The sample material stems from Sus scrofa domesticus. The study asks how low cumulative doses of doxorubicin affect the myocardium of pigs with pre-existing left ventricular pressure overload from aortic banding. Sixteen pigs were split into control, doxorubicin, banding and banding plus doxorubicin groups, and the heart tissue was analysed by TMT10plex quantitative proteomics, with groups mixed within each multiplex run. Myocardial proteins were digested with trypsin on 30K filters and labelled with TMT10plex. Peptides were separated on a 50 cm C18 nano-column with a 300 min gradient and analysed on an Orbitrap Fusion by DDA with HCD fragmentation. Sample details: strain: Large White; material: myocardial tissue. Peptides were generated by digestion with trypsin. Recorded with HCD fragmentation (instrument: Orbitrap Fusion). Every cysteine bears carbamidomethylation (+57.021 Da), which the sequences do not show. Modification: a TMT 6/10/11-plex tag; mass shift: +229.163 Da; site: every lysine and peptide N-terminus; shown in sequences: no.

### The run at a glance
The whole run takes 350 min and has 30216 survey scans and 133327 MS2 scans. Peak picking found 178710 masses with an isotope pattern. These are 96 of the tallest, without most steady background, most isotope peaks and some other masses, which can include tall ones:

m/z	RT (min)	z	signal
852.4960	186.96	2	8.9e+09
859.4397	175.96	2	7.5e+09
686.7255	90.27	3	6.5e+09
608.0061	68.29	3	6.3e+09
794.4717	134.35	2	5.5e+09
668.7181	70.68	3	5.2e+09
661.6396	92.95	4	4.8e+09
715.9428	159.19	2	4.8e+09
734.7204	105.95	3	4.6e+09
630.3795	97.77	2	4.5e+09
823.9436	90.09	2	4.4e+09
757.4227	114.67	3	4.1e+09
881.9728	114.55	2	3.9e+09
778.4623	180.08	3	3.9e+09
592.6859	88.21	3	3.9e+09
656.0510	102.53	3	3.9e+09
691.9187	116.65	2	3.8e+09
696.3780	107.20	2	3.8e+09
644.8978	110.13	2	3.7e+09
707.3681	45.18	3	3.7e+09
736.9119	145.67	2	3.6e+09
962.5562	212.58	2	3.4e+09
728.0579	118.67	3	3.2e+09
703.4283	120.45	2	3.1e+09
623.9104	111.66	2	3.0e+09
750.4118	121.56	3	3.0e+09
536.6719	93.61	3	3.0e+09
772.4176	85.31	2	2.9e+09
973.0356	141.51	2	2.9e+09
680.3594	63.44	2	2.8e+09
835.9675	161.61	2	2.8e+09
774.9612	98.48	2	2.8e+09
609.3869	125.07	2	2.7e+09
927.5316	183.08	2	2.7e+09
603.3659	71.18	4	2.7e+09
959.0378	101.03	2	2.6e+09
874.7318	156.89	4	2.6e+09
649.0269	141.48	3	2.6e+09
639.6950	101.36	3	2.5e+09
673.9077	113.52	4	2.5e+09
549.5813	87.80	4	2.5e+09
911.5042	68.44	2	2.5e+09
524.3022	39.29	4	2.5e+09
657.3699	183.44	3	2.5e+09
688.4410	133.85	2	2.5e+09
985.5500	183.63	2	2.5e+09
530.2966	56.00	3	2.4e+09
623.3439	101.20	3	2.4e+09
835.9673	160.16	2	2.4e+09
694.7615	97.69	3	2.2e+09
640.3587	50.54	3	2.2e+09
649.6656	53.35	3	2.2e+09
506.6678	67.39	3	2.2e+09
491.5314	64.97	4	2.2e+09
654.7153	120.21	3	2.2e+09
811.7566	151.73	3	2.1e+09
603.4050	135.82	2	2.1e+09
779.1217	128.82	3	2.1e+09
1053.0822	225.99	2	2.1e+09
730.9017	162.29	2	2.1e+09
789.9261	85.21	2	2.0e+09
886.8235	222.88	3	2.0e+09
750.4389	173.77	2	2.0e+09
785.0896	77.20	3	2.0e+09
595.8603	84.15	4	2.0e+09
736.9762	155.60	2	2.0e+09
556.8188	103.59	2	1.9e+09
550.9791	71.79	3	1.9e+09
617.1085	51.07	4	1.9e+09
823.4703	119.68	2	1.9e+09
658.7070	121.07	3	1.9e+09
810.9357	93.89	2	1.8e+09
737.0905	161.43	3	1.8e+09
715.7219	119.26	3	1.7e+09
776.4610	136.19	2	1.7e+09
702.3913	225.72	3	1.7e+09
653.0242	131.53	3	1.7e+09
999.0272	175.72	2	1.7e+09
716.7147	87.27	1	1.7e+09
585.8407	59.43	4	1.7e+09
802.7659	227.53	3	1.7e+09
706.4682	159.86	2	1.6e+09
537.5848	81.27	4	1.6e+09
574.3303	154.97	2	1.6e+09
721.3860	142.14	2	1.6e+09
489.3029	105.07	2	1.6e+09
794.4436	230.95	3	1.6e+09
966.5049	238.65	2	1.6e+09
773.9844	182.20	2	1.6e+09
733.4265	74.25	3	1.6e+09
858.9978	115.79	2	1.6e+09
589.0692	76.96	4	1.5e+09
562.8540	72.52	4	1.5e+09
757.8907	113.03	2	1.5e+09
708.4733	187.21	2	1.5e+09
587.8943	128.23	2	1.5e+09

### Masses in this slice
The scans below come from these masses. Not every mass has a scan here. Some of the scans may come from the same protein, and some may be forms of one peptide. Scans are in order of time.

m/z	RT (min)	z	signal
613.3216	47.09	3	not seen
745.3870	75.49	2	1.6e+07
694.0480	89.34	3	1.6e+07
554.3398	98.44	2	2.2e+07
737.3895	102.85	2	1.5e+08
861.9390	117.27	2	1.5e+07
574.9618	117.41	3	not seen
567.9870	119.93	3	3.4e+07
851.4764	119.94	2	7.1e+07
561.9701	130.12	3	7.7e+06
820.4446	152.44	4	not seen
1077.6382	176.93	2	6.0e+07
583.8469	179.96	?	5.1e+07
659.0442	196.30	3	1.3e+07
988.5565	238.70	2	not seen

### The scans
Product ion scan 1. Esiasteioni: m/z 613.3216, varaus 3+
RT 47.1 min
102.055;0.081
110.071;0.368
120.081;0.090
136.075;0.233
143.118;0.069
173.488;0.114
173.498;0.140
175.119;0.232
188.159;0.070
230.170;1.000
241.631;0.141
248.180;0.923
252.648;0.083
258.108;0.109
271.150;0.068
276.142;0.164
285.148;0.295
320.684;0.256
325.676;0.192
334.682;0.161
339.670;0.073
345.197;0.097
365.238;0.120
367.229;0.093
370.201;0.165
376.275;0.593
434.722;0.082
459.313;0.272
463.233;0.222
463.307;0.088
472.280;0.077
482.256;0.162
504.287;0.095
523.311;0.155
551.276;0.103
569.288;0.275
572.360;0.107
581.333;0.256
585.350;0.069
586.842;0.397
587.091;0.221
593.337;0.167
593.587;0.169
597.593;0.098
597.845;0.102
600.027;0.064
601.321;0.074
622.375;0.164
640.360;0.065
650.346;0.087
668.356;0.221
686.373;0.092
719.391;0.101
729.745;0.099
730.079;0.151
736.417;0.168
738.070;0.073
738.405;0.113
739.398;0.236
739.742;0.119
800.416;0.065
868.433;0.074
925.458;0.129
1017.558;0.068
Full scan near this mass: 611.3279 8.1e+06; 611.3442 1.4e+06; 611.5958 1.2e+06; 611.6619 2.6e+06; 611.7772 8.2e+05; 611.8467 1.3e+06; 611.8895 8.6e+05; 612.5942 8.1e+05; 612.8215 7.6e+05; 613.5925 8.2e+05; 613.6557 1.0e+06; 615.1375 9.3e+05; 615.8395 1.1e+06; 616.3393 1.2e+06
Sequence: DHSVAEGLNYM(+15.99)K (very high)
What each peak is: [(102.055, "imm E"), (110.071, "imm H"), (136.075, "imm Y"), (230.170, "intact tag"), (241.631, "b(2)(2+)"), (258.108, "internal AEG"), (276.142, "b(3)-H2O(2+)"), (285.148, "b(3)(2+)"), (325.676, "b(4)-H2O(2+)"), (334.682, "b(4)(2+)"), (345.197, "b(1)"), (370.201, "b(5)(2+)"), (376.275, "y(1)"), (434.722, "b(6)(2+)"), (459.313, "y(2)-CH4SO"), (463.233, "b(7)(2+)"), (482.256, "b(2)"), (523.311, "y(2)"), (551.276, "b(3)-H2O"), (569.288, "b(3)"), (622.375, "y(3)-CH4SO"), (640.360, "a(4)"), (650.346, "b(4)-H2O"), (668.356, "b(4)"), (686.373, "y(3)"), (736.417, "y(4)-CH4SO"), (739.398, "b(5)"), (800.416, "y(4)"), (868.433, "b(6)"), (925.458, "b(7)")]

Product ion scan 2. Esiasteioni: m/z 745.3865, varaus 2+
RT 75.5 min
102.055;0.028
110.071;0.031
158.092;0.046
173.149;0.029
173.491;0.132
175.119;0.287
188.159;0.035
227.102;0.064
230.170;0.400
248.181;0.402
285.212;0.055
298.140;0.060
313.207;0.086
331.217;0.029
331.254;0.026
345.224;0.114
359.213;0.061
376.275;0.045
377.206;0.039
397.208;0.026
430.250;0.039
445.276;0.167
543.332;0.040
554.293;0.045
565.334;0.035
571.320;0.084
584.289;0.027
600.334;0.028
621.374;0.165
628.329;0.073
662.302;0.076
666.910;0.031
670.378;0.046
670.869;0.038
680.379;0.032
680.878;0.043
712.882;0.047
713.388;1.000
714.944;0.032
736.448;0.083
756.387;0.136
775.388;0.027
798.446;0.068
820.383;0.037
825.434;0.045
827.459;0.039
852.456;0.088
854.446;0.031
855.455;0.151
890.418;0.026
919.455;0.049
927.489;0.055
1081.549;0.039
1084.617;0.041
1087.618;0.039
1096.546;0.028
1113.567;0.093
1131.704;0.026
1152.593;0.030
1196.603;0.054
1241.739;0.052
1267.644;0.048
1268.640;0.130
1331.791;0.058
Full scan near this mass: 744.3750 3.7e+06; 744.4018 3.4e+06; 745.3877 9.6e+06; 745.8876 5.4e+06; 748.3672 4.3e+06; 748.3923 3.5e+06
Sequence: M(+15.99)WEQVPEAVR (very high)
What each peak is: [(102.055, "imm E"), (158.092, "y(1)-NH3"), (175.119, "y(1)"), (230.170, "intact tag"), (345.224, "y(3)"), (377.206, "b(1)"), (554.293, "y(5)-NH3"), (571.320, "y(5)"), (628.329, "b(3)-CH4SO"), (713.388, "p-CH4SO(2+)"), (756.387, "b(4)-CH4SO"), (798.446, "y(7)"), (820.383, "b(4)"), (855.455, "b(5)-CH4SO"), (919.455, "b(5)"), (927.489, "y(8)"), (1081.549, "b(7)-CH4SO"), (1096.546, "y(9)-NH3"), (1113.567, "y(9)"), (1152.593, "b(8)-CH4SO")]

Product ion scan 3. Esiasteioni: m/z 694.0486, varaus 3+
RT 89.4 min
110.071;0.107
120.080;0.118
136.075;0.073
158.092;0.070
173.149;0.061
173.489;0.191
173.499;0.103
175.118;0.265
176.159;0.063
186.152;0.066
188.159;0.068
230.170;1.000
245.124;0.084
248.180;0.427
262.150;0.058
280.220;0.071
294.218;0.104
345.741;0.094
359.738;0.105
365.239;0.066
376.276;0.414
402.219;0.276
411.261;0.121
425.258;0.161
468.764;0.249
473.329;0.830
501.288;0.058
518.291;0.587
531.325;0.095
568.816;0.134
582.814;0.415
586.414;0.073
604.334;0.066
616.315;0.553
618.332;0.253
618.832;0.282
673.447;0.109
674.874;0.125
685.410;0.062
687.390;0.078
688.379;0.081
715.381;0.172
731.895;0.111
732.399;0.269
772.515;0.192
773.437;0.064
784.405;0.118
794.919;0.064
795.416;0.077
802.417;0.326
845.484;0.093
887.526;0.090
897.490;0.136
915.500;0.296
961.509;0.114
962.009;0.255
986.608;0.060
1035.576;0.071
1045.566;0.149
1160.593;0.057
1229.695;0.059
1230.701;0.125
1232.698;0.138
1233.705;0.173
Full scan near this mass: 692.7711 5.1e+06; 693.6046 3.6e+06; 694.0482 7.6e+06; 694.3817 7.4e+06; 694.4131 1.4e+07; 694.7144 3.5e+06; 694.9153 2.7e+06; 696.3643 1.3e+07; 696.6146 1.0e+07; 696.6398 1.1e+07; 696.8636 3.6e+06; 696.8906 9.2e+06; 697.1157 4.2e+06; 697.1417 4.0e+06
Sequence: KMMADEALNSGLVSR (very high)
What each peak is: [(158.092, "y(1)-NH3"), (175.118, "y(1)"), (230.170, "intact tag"), (245.124, "y(2)-NH3"), (262.150, "y(2)"), (294.218, "b(1)(2+)"), (359.738, "b(2)(2+)"), (425.258, "b(3)(2+)"), (518.291, "b(5)(2+)"), (531.325, "y(5)"), (582.814, "b(6)(2+)"), (616.315, "y(12)(2+)"), (618.332, "b(7)(2+)"), (618.832, "b(7)(2+) M+1"), (674.874, "b(8)(2+)"), (688.379, "p-NH3(3+)"), (715.381, "y(7)-NH3"), (731.895, "b(9)(2+)"), (732.399, "y(7)"), (794.919, "b(11)-H2O(2+)"), (795.416, "b(11)-NH3(2+)"), (845.484, "y(8)"), (1035.576, "b(5)"), (1045.566, "y(10)"), (1160.593, "y(11)")]

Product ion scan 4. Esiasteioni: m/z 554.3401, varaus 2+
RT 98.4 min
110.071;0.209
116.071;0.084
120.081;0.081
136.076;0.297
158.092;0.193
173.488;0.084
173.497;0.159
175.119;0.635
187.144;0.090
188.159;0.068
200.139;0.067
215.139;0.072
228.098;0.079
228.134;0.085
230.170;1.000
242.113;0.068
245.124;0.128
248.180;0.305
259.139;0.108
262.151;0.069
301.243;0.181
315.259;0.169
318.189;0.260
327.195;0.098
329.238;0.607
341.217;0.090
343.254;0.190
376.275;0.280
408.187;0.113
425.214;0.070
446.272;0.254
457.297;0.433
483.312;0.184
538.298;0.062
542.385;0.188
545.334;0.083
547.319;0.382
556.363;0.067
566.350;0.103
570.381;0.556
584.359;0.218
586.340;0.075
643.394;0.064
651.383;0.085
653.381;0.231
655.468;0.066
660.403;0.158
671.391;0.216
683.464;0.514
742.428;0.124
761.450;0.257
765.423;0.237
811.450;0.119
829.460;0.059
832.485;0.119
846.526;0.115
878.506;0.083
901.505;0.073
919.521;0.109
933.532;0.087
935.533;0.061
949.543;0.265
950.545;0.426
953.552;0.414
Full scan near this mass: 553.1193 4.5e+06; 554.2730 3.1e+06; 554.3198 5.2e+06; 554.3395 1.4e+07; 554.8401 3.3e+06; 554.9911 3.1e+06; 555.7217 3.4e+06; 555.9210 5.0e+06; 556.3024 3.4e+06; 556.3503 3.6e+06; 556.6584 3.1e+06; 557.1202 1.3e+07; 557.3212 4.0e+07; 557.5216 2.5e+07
Sequence: INLLYSR (very high)
What each peak is: [(136.076, "imm Y"), (158.092, "y(1)-NH3"), (175.119, "y(1)"), (230.170, "intact tag"), (245.124, "y(2)-NH3"), (262.151, "y(2)"), (315.259, "a(1)"), (341.217, "internal NLL"), (343.254, "b(1)"), (408.187, "y(3)-NH3"), (425.214, "y(3)"), (457.297, "b(2)"), (538.298, "y(4)"), (542.385, "a(3)"), (545.334, "p-H2O(2+)"), (570.381, "b(3)"), (651.383, "y(5)"), (655.468, "a(4)"), (683.464, "b(4)"), (765.423, "y(6)"), (846.526, "b(5)")]

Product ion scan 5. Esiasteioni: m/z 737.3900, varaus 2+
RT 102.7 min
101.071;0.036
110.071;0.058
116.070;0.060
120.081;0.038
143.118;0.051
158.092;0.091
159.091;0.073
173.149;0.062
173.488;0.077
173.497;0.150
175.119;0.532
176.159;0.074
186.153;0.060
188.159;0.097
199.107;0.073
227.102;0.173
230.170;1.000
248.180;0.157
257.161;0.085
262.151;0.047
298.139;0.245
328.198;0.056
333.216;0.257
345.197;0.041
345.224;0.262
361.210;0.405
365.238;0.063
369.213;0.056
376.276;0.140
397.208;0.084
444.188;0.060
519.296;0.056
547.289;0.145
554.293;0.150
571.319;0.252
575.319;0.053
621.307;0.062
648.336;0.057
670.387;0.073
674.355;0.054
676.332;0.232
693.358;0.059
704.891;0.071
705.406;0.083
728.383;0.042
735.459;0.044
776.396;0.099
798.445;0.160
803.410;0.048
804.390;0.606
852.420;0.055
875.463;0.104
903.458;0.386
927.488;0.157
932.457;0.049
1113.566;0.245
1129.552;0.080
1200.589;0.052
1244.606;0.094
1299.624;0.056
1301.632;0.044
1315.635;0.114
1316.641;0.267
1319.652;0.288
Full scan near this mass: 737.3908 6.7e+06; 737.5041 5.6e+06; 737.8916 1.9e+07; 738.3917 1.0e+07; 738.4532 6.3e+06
Compared with scan 2, this peptide measures about 15.99 Da lighter. The peaks in common include scan 2's y(1), y(3), y(5), y(7), y(8) and y(9). Shifted by that mass: scan 2's b(1) to 361.210, b(4) to 804.390, b(5) to 903.458.
Sequence: MWEQVPEAVR (very high)
What each peak is: [(101.071, "imm Q"), (158.092, "y(1)-NH3"), (159.091, "imm W"), (175.119, "y(1)"), (199.107, "internal PE-CO"), (227.102, "internal PE"), (230.170, "intact tag"), (257.161, "y(2)-NH3"), (298.139, "internal PEA"), (328.198, "y(3)-NH3"), (333.216, "a(1)"), (345.224, "y(3)"), (361.210, "b(1)"), (397.208, "internal VPEA"), (444.188, "internal WEQ"), (519.296, "a(2)"), (547.289, "b(2)"), (554.293, "y(5)-NH3"), (571.319, "y(5)"), (648.336, "a(3)"), (670.387, "y(6)"), (676.332, "b(3)"), (728.383, "p-H2O(2+)"), (776.396, "a(4)"), (798.445, "y(7)"), (804.390, "b(4)"), (875.463, "a(5)"), (903.458, "b(5)"), (927.488, "y(8)"), (1113.566, "y(9)"), (1129.552, "b(7)"), (1200.589, "b(8)")]

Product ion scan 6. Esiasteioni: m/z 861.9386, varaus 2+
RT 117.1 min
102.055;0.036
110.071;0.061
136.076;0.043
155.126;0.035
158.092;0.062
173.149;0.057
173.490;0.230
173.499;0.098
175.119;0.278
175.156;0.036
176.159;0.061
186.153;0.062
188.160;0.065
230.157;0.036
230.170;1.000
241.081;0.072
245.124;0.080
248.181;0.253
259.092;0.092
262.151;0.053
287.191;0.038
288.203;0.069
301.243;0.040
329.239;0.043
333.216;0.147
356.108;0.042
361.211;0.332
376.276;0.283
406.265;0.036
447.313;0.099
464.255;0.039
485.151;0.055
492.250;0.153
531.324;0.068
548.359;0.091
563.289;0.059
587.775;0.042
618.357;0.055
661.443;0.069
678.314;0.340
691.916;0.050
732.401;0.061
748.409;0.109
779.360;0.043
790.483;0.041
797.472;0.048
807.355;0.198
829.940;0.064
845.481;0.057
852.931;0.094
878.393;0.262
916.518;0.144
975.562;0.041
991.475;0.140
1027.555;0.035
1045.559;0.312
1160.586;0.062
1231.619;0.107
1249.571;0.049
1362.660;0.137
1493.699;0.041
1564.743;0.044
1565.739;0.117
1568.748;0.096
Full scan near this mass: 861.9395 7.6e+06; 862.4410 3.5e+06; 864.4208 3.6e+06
Against scan 3, the neutral mass is about 357.26 Da lighter. The peaks in common include that scan's y(1), y(2), y(5), y(7), y(8), y(10) and y(11). Moved by the same mass: scan 3's b(5) to 678.314 (b(4) here).
Sequence: MMADEALNSGLVSR (very high)
What each peak is: [(102.055, "imm E"), (158.092, "y(1)-NH3"), (175.119, "y(1)"), (230.170, "intact tag"), (245.124, "y(2)-NH3"), (262.151, "y(2)"), (333.216, "a(1)"), (361.211, "b(1)"), (464.255, "a(2)"), (492.250, "b(2)"), (531.324, "y(5)"), (563.289, "b(3)"), (618.357, "y(6)"), (678.314, "b(4)"), (732.401, "y(7)"), (779.360, "a(5)"), (807.355, "b(5)"), (845.481, "y(8)"), (852.931, "p-H2O(2+)"), (878.393, "b(6)"), (916.518, "y(9)"), (991.475, "b(7)"), (1027.555, "y(10)-H2O"), (1045.559, "y(10)"), (1160.586, "y(11)"), (1231.619, "y(12)"), (1249.571, "b(10)"), (1362.660, "b(11)")]

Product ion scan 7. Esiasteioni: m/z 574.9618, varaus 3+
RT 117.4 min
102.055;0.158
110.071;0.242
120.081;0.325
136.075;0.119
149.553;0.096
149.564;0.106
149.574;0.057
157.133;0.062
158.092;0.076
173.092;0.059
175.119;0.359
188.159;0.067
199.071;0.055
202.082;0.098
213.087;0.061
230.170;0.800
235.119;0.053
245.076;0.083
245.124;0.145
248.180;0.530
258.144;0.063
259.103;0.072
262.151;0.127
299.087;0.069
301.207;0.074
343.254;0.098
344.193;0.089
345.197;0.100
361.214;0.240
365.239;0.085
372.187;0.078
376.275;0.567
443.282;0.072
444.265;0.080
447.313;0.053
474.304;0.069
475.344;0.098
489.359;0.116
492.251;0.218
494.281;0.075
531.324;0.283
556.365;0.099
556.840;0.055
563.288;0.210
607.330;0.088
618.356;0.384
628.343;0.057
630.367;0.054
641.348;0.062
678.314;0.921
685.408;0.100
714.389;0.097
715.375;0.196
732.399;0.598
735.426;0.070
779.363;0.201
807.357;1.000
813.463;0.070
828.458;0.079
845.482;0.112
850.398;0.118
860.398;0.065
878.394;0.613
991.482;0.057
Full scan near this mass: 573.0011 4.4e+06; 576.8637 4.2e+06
The same neutral mass as scan 6, in a different charge state and at about the same time. The peaks in common include scan 6's b(6), b(7), y(1), y(2), y(5), y(6), y(7) and y(8).
Sequence: MMADEALNSGLVSR (very high)
What each peak is: [(102.055, "imm E"), (158.092, "y(1)-NH3"), (175.119, "y(1)"), (202.082, "internal NS"), (230.170, "intact tag"), (245.076, "internal DE"), (245.124, "y(2)-NH3"), (258.144, "internal SGL"), (259.103, "internal NSG"), (262.151, "y(2)"), (344.193, "y(3)-NH3"), (361.214, "b(1)"), (372.187, "internal LNSG"), (474.304, "y(4)"), (492.251, "b(2)"), (531.324, "y(5)"), (563.288, "b(3)"), (618.356, "y(6)"), (678.314, "b(4)"), (714.389, "y(7)-H2O"), (715.375, "y(7)-NH3"), (732.399, "y(7)"), (779.363, "a(5)"), (807.357, "b(5)"), (828.458, "y(8)-NH3"), (845.482, "y(8)"), (850.398, "a(6)"), (878.394, "b(6)"), (991.482, "b(7)")]

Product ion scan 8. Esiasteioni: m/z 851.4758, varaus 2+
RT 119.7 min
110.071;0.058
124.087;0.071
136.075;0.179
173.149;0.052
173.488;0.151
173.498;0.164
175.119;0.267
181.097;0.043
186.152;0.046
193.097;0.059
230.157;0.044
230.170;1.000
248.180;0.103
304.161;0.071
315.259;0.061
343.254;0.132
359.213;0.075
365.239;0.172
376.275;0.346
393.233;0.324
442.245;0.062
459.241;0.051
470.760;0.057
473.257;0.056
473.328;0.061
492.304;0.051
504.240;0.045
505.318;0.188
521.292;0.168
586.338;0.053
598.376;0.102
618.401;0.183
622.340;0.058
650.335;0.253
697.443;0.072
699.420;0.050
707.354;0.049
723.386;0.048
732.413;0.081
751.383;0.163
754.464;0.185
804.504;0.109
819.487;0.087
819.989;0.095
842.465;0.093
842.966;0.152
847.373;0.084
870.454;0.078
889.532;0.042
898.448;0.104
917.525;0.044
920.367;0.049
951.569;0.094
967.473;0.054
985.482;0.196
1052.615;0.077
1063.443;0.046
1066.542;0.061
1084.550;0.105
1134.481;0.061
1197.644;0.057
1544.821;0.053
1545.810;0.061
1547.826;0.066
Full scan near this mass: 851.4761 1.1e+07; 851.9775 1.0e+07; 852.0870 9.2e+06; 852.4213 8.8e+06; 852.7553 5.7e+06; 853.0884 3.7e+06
Sequence: YQETFSVIEK (very high)
What each peak is: [(136.075, "imm Y"), (230.170, "intact tag"), (365.239, "a(1)"), (376.275, "y(1)"), (393.233, "b(1)"), (505.318, "y(2)"), (521.292, "b(2)"), (618.401, "y(3)"), (622.340, "a(3)"), (650.335, "b(3)"), (723.386, "a(4)"), (751.383, "b(4)"), (804.504, "y(5)"), (842.465, "p-H2O(2+)"), (842.966, "p-NH3(2+)"), (870.454, "a(5)"), (898.448, "b(5)"), (951.569, "y(6)"), (967.473, "b(6)-H2O"), (985.482, "b(6)"), (1052.615, "y(7)"), (1066.542, "b(7)-H2O"), (1084.550, "b(7)"), (1197.644, "b(8)")]

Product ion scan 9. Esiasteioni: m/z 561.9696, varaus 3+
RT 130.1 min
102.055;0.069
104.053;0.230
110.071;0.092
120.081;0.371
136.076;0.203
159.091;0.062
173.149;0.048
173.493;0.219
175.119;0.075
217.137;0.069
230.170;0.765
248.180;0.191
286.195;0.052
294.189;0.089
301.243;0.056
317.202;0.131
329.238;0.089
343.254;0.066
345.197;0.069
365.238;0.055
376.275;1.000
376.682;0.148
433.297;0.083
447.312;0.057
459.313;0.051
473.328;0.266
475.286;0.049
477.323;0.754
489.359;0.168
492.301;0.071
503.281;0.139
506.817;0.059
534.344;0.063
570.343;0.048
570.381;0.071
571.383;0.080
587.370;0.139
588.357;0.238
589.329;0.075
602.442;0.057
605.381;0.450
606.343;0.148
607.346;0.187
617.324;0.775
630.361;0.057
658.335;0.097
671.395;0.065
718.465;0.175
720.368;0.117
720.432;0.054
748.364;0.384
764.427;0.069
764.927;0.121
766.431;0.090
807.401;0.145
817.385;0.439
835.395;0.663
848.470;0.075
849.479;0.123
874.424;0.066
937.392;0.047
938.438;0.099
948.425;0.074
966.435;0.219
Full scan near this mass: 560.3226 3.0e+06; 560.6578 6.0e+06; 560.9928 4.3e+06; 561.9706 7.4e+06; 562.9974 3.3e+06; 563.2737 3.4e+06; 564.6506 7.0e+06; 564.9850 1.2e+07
Sequence: SWNMSMLQTK (very high)
What each peak is: [(104.053, "imm M"), (159.091, "imm W"), (230.170, "intact tag"), (294.189, "y(3)-H2O(2+)"), (317.202, "b(1)"), (376.275, "y(1)"), (459.313, "y(2)-H2O"), (475.286, "a(2)"), (477.323, "y(2)"), (503.281, "b(2)"), (587.370, "y(3)-H2O"), (588.357, "y(3)-NH3"), (589.329, "a(3)"), (605.381, "y(3)"), (617.324, "b(3)"), (718.465, "y(4)"), (720.368, "a(4)"), (748.364, "b(4)"), (807.401, "a(5)"), (817.385, "b(5)-H2O"), (835.395, "b(5)"), (938.438, "a(6)"), (948.425, "b(6)-H2O"), (966.435, "b(6)")]

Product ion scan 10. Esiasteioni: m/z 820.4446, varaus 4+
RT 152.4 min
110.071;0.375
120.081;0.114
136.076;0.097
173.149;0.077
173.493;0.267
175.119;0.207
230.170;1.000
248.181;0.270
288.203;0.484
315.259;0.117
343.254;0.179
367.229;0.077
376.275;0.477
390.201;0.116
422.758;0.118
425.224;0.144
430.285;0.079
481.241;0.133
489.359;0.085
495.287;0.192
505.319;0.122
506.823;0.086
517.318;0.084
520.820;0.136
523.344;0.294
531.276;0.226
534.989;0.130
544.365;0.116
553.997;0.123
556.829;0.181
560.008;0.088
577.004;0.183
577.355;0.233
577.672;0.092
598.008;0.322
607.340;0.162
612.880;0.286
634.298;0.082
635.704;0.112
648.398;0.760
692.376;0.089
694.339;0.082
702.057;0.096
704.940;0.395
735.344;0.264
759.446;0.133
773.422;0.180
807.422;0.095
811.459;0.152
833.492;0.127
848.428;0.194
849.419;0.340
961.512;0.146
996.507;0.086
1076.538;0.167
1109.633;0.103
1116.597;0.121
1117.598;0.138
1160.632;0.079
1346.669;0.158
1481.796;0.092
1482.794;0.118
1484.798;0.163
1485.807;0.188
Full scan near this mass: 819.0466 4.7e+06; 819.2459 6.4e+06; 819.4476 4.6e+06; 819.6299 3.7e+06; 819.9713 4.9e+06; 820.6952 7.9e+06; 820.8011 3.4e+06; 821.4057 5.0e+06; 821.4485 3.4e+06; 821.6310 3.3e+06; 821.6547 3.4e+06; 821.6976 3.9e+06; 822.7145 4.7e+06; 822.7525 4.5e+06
Sequence: CPKPVIAAIHGGCIGGGVDLITACDIR (very high)
What each peak is: [(110.071, "imm H"), (175.119, "y(1)"), (230.170, "intact tag"), (288.203, "y(2)"), (390.201, "b(1)"), (422.758, "b(3)(2+)"), (520.820, "b(5)(2+)"), (534.989, "b(11)(3+)"), (553.997, "b(12)(3+)"), (607.340, "b(13)(3+)"), (612.880, "b(7)(2+)"), (634.298, "y(5)"), (648.398, "b(8)(2+)"), (702.057, "b(17)(3+)"), (704.940, "b(9)(2+)"), (735.344, "y(6)"), (773.422, "b(19)(3+)"), (848.428, "y(7)"), (961.512, "y(8)"), (1076.538, "y(9)"), (1346.669, "y(13)")]

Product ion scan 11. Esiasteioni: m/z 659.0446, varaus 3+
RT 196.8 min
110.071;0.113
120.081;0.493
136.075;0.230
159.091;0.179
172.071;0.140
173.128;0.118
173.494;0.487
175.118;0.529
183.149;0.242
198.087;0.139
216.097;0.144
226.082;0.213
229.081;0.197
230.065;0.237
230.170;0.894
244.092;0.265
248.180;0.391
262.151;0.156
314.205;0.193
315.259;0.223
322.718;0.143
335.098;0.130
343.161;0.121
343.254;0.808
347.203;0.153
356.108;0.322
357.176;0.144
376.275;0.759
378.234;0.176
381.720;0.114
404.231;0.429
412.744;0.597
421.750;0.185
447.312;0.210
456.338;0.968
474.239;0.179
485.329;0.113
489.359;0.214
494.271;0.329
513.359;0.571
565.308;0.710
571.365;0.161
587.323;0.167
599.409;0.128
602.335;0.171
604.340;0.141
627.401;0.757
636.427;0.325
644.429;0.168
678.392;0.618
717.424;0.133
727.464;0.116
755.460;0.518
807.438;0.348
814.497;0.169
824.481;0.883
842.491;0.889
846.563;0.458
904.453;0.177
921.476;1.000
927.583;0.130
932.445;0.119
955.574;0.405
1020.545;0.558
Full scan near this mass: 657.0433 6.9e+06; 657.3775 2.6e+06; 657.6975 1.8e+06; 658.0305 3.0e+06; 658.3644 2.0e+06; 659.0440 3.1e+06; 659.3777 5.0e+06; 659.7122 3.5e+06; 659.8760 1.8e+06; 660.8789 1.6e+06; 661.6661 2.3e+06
Sequence: IIGNQSLVNELAFTAR (very high)
What each peak is: [(120.081, "imm F"), (172.071, "internal GN"), (175.118, "y(1)"), (198.087, "internal QS-H2O"), (216.097, "internal QS"), (226.082, "internal NE-H2O"), (230.170, "intact tag"), (244.092, "internal NE"), (315.259, "a(1)"), (343.161, "internal VNE"), (343.254, "b(1)"), (347.203, "y(3)"), (357.176, "internal NEL"), (456.338, "b(2)"), (494.271, "y(4)"), (513.359, "b(3)"), (565.308, "y(5)"), (599.409, "a(4)"), (627.401, "b(4)"), (678.392, "y(6)"), (727.464, "a(5)"), (755.460, "b(5)"), (807.438, "y(7)"), (814.497, "a(6)"), (824.481, "b(6)-H2O"), (842.491, "b(6)"), (904.453, "y(8)-NH3"), (921.476, "y(8)"), (927.583, "a(7)"), (955.574, "b(7)"), (1020.545, "y(9)")]

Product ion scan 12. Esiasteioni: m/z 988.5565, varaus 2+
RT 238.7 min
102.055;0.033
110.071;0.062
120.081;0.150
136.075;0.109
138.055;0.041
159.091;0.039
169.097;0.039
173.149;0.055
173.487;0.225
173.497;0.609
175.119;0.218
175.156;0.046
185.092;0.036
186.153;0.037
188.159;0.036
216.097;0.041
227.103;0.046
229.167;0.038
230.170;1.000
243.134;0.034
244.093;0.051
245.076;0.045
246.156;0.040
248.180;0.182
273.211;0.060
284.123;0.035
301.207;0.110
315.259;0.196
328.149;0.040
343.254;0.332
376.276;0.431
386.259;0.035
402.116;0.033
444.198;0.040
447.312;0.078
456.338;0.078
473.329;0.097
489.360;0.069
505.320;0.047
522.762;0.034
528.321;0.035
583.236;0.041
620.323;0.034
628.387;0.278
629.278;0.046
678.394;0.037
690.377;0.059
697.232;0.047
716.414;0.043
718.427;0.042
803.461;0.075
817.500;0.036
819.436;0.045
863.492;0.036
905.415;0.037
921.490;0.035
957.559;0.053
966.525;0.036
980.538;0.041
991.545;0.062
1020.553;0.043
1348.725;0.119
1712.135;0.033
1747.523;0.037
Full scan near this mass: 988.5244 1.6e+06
Relative to scan 11, this peptide measures about 0.99 Da heavier. Recurring here: that scan's b(1), b(2), y(1), y(6) and y(9). Moved by the same mass: that scan's b(4) to 628.387.
Sequence: IIGN(+0.98)QSLVNELAFTAR (very high)
What each peak is: [(102.055, "imm E"), (120.081, "imm F"), (175.119, "y(1)"), (230.170, "intact tag"), (246.156, "y(2)"), (315.259, "a(1)"), (343.254, "b(1)"), (456.338, "b(2)"), (628.387, "b(4)"), (678.394, "y(6)"), (1020.553, "y(9)"), (1348.725, "y(12)")]

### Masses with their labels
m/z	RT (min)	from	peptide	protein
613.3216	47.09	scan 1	DHSVAEGLNYM(+15.99)K	Delta(3,5)-Delta(2,4)-dienoyl-CoA isomerase, mitochondrial (A0A8D1L917)
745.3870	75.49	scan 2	M(+15.99)WEQVPEAVR	a variant or close relative of D-beta-hydroxybutyrate dehydrogenase, mitochondrial (A0A8D0WYM6)
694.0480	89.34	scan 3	KMMADEALNSGLVSR	Delta(3,5)-Delta(2,4)-dienoyl-CoA isomerase, mitochondrial (A0A8D1L917)
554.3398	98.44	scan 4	INLLYSR	Delta(3,5)-Delta(2,4)-dienoyl-CoA isomerase, mitochondrial (A0A8D1L917)
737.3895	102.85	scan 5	MWEQVPEAVR	a variant or close relative of D-beta-hydroxybutyrate dehydrogenase, mitochondrial (A0A8D0WYM6)
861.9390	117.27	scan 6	MMADEALNSGLVSR	Delta(3,5)-Delta(2,4)-dienoyl-CoA isomerase, mitochondrial (A0A8D1L917)
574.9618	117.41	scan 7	MMADEALNSGLVSR	Delta(3,5)-Delta(2,4)-dienoyl-CoA isomerase, mitochondrial (A0A8D1L917)
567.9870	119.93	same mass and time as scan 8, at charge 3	YQETFSVIEK	Delta(3,5)-Delta(2,4)-dienoyl-CoA isomerase, mitochondrial (A0A8D1L917)
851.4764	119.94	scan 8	YQETFSVIEK	Delta(3,5)-Delta(2,4)-dienoyl-CoA isomerase, mitochondrial (A0A8D1L917)
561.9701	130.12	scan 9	SWNMSMLQTK	Delta(3,5)-Delta(2,4)-dienoyl-CoA isomerase, mitochondrial (A0A8D1L917)
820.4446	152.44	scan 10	CPKPVIAAIHGGCIGGGVDLITACDIR	Delta(3,5)-Delta(2,4)-dienoyl-CoA isomerase, mitochondrial (A0A8D1L917)
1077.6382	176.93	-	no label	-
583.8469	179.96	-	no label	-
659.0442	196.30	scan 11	IIGNQSLVNELAFTAR	Delta(3,5)-Delta(2,4)-dienoyl-CoA isomerase, mitochondrial (A0A8D1L917)
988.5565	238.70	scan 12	IIGN(+0.98)QSLVNELAFTAR	Delta(3,5)-Delta(2,4)-dienoyl-CoA isomerase, mitochondrial (A0A8D1L917)

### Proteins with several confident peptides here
- Scans 1, 3, 4, 6, 7, 8, 9, 10, 11 and 12: 8 peptides of Delta(3,5)-Delta(2,4)-dienoyl-CoA isomerase, mitochondrial (A0A8D1L917). These scans cover residues 129-165, 195-225 and 257-285 of its 308 residues.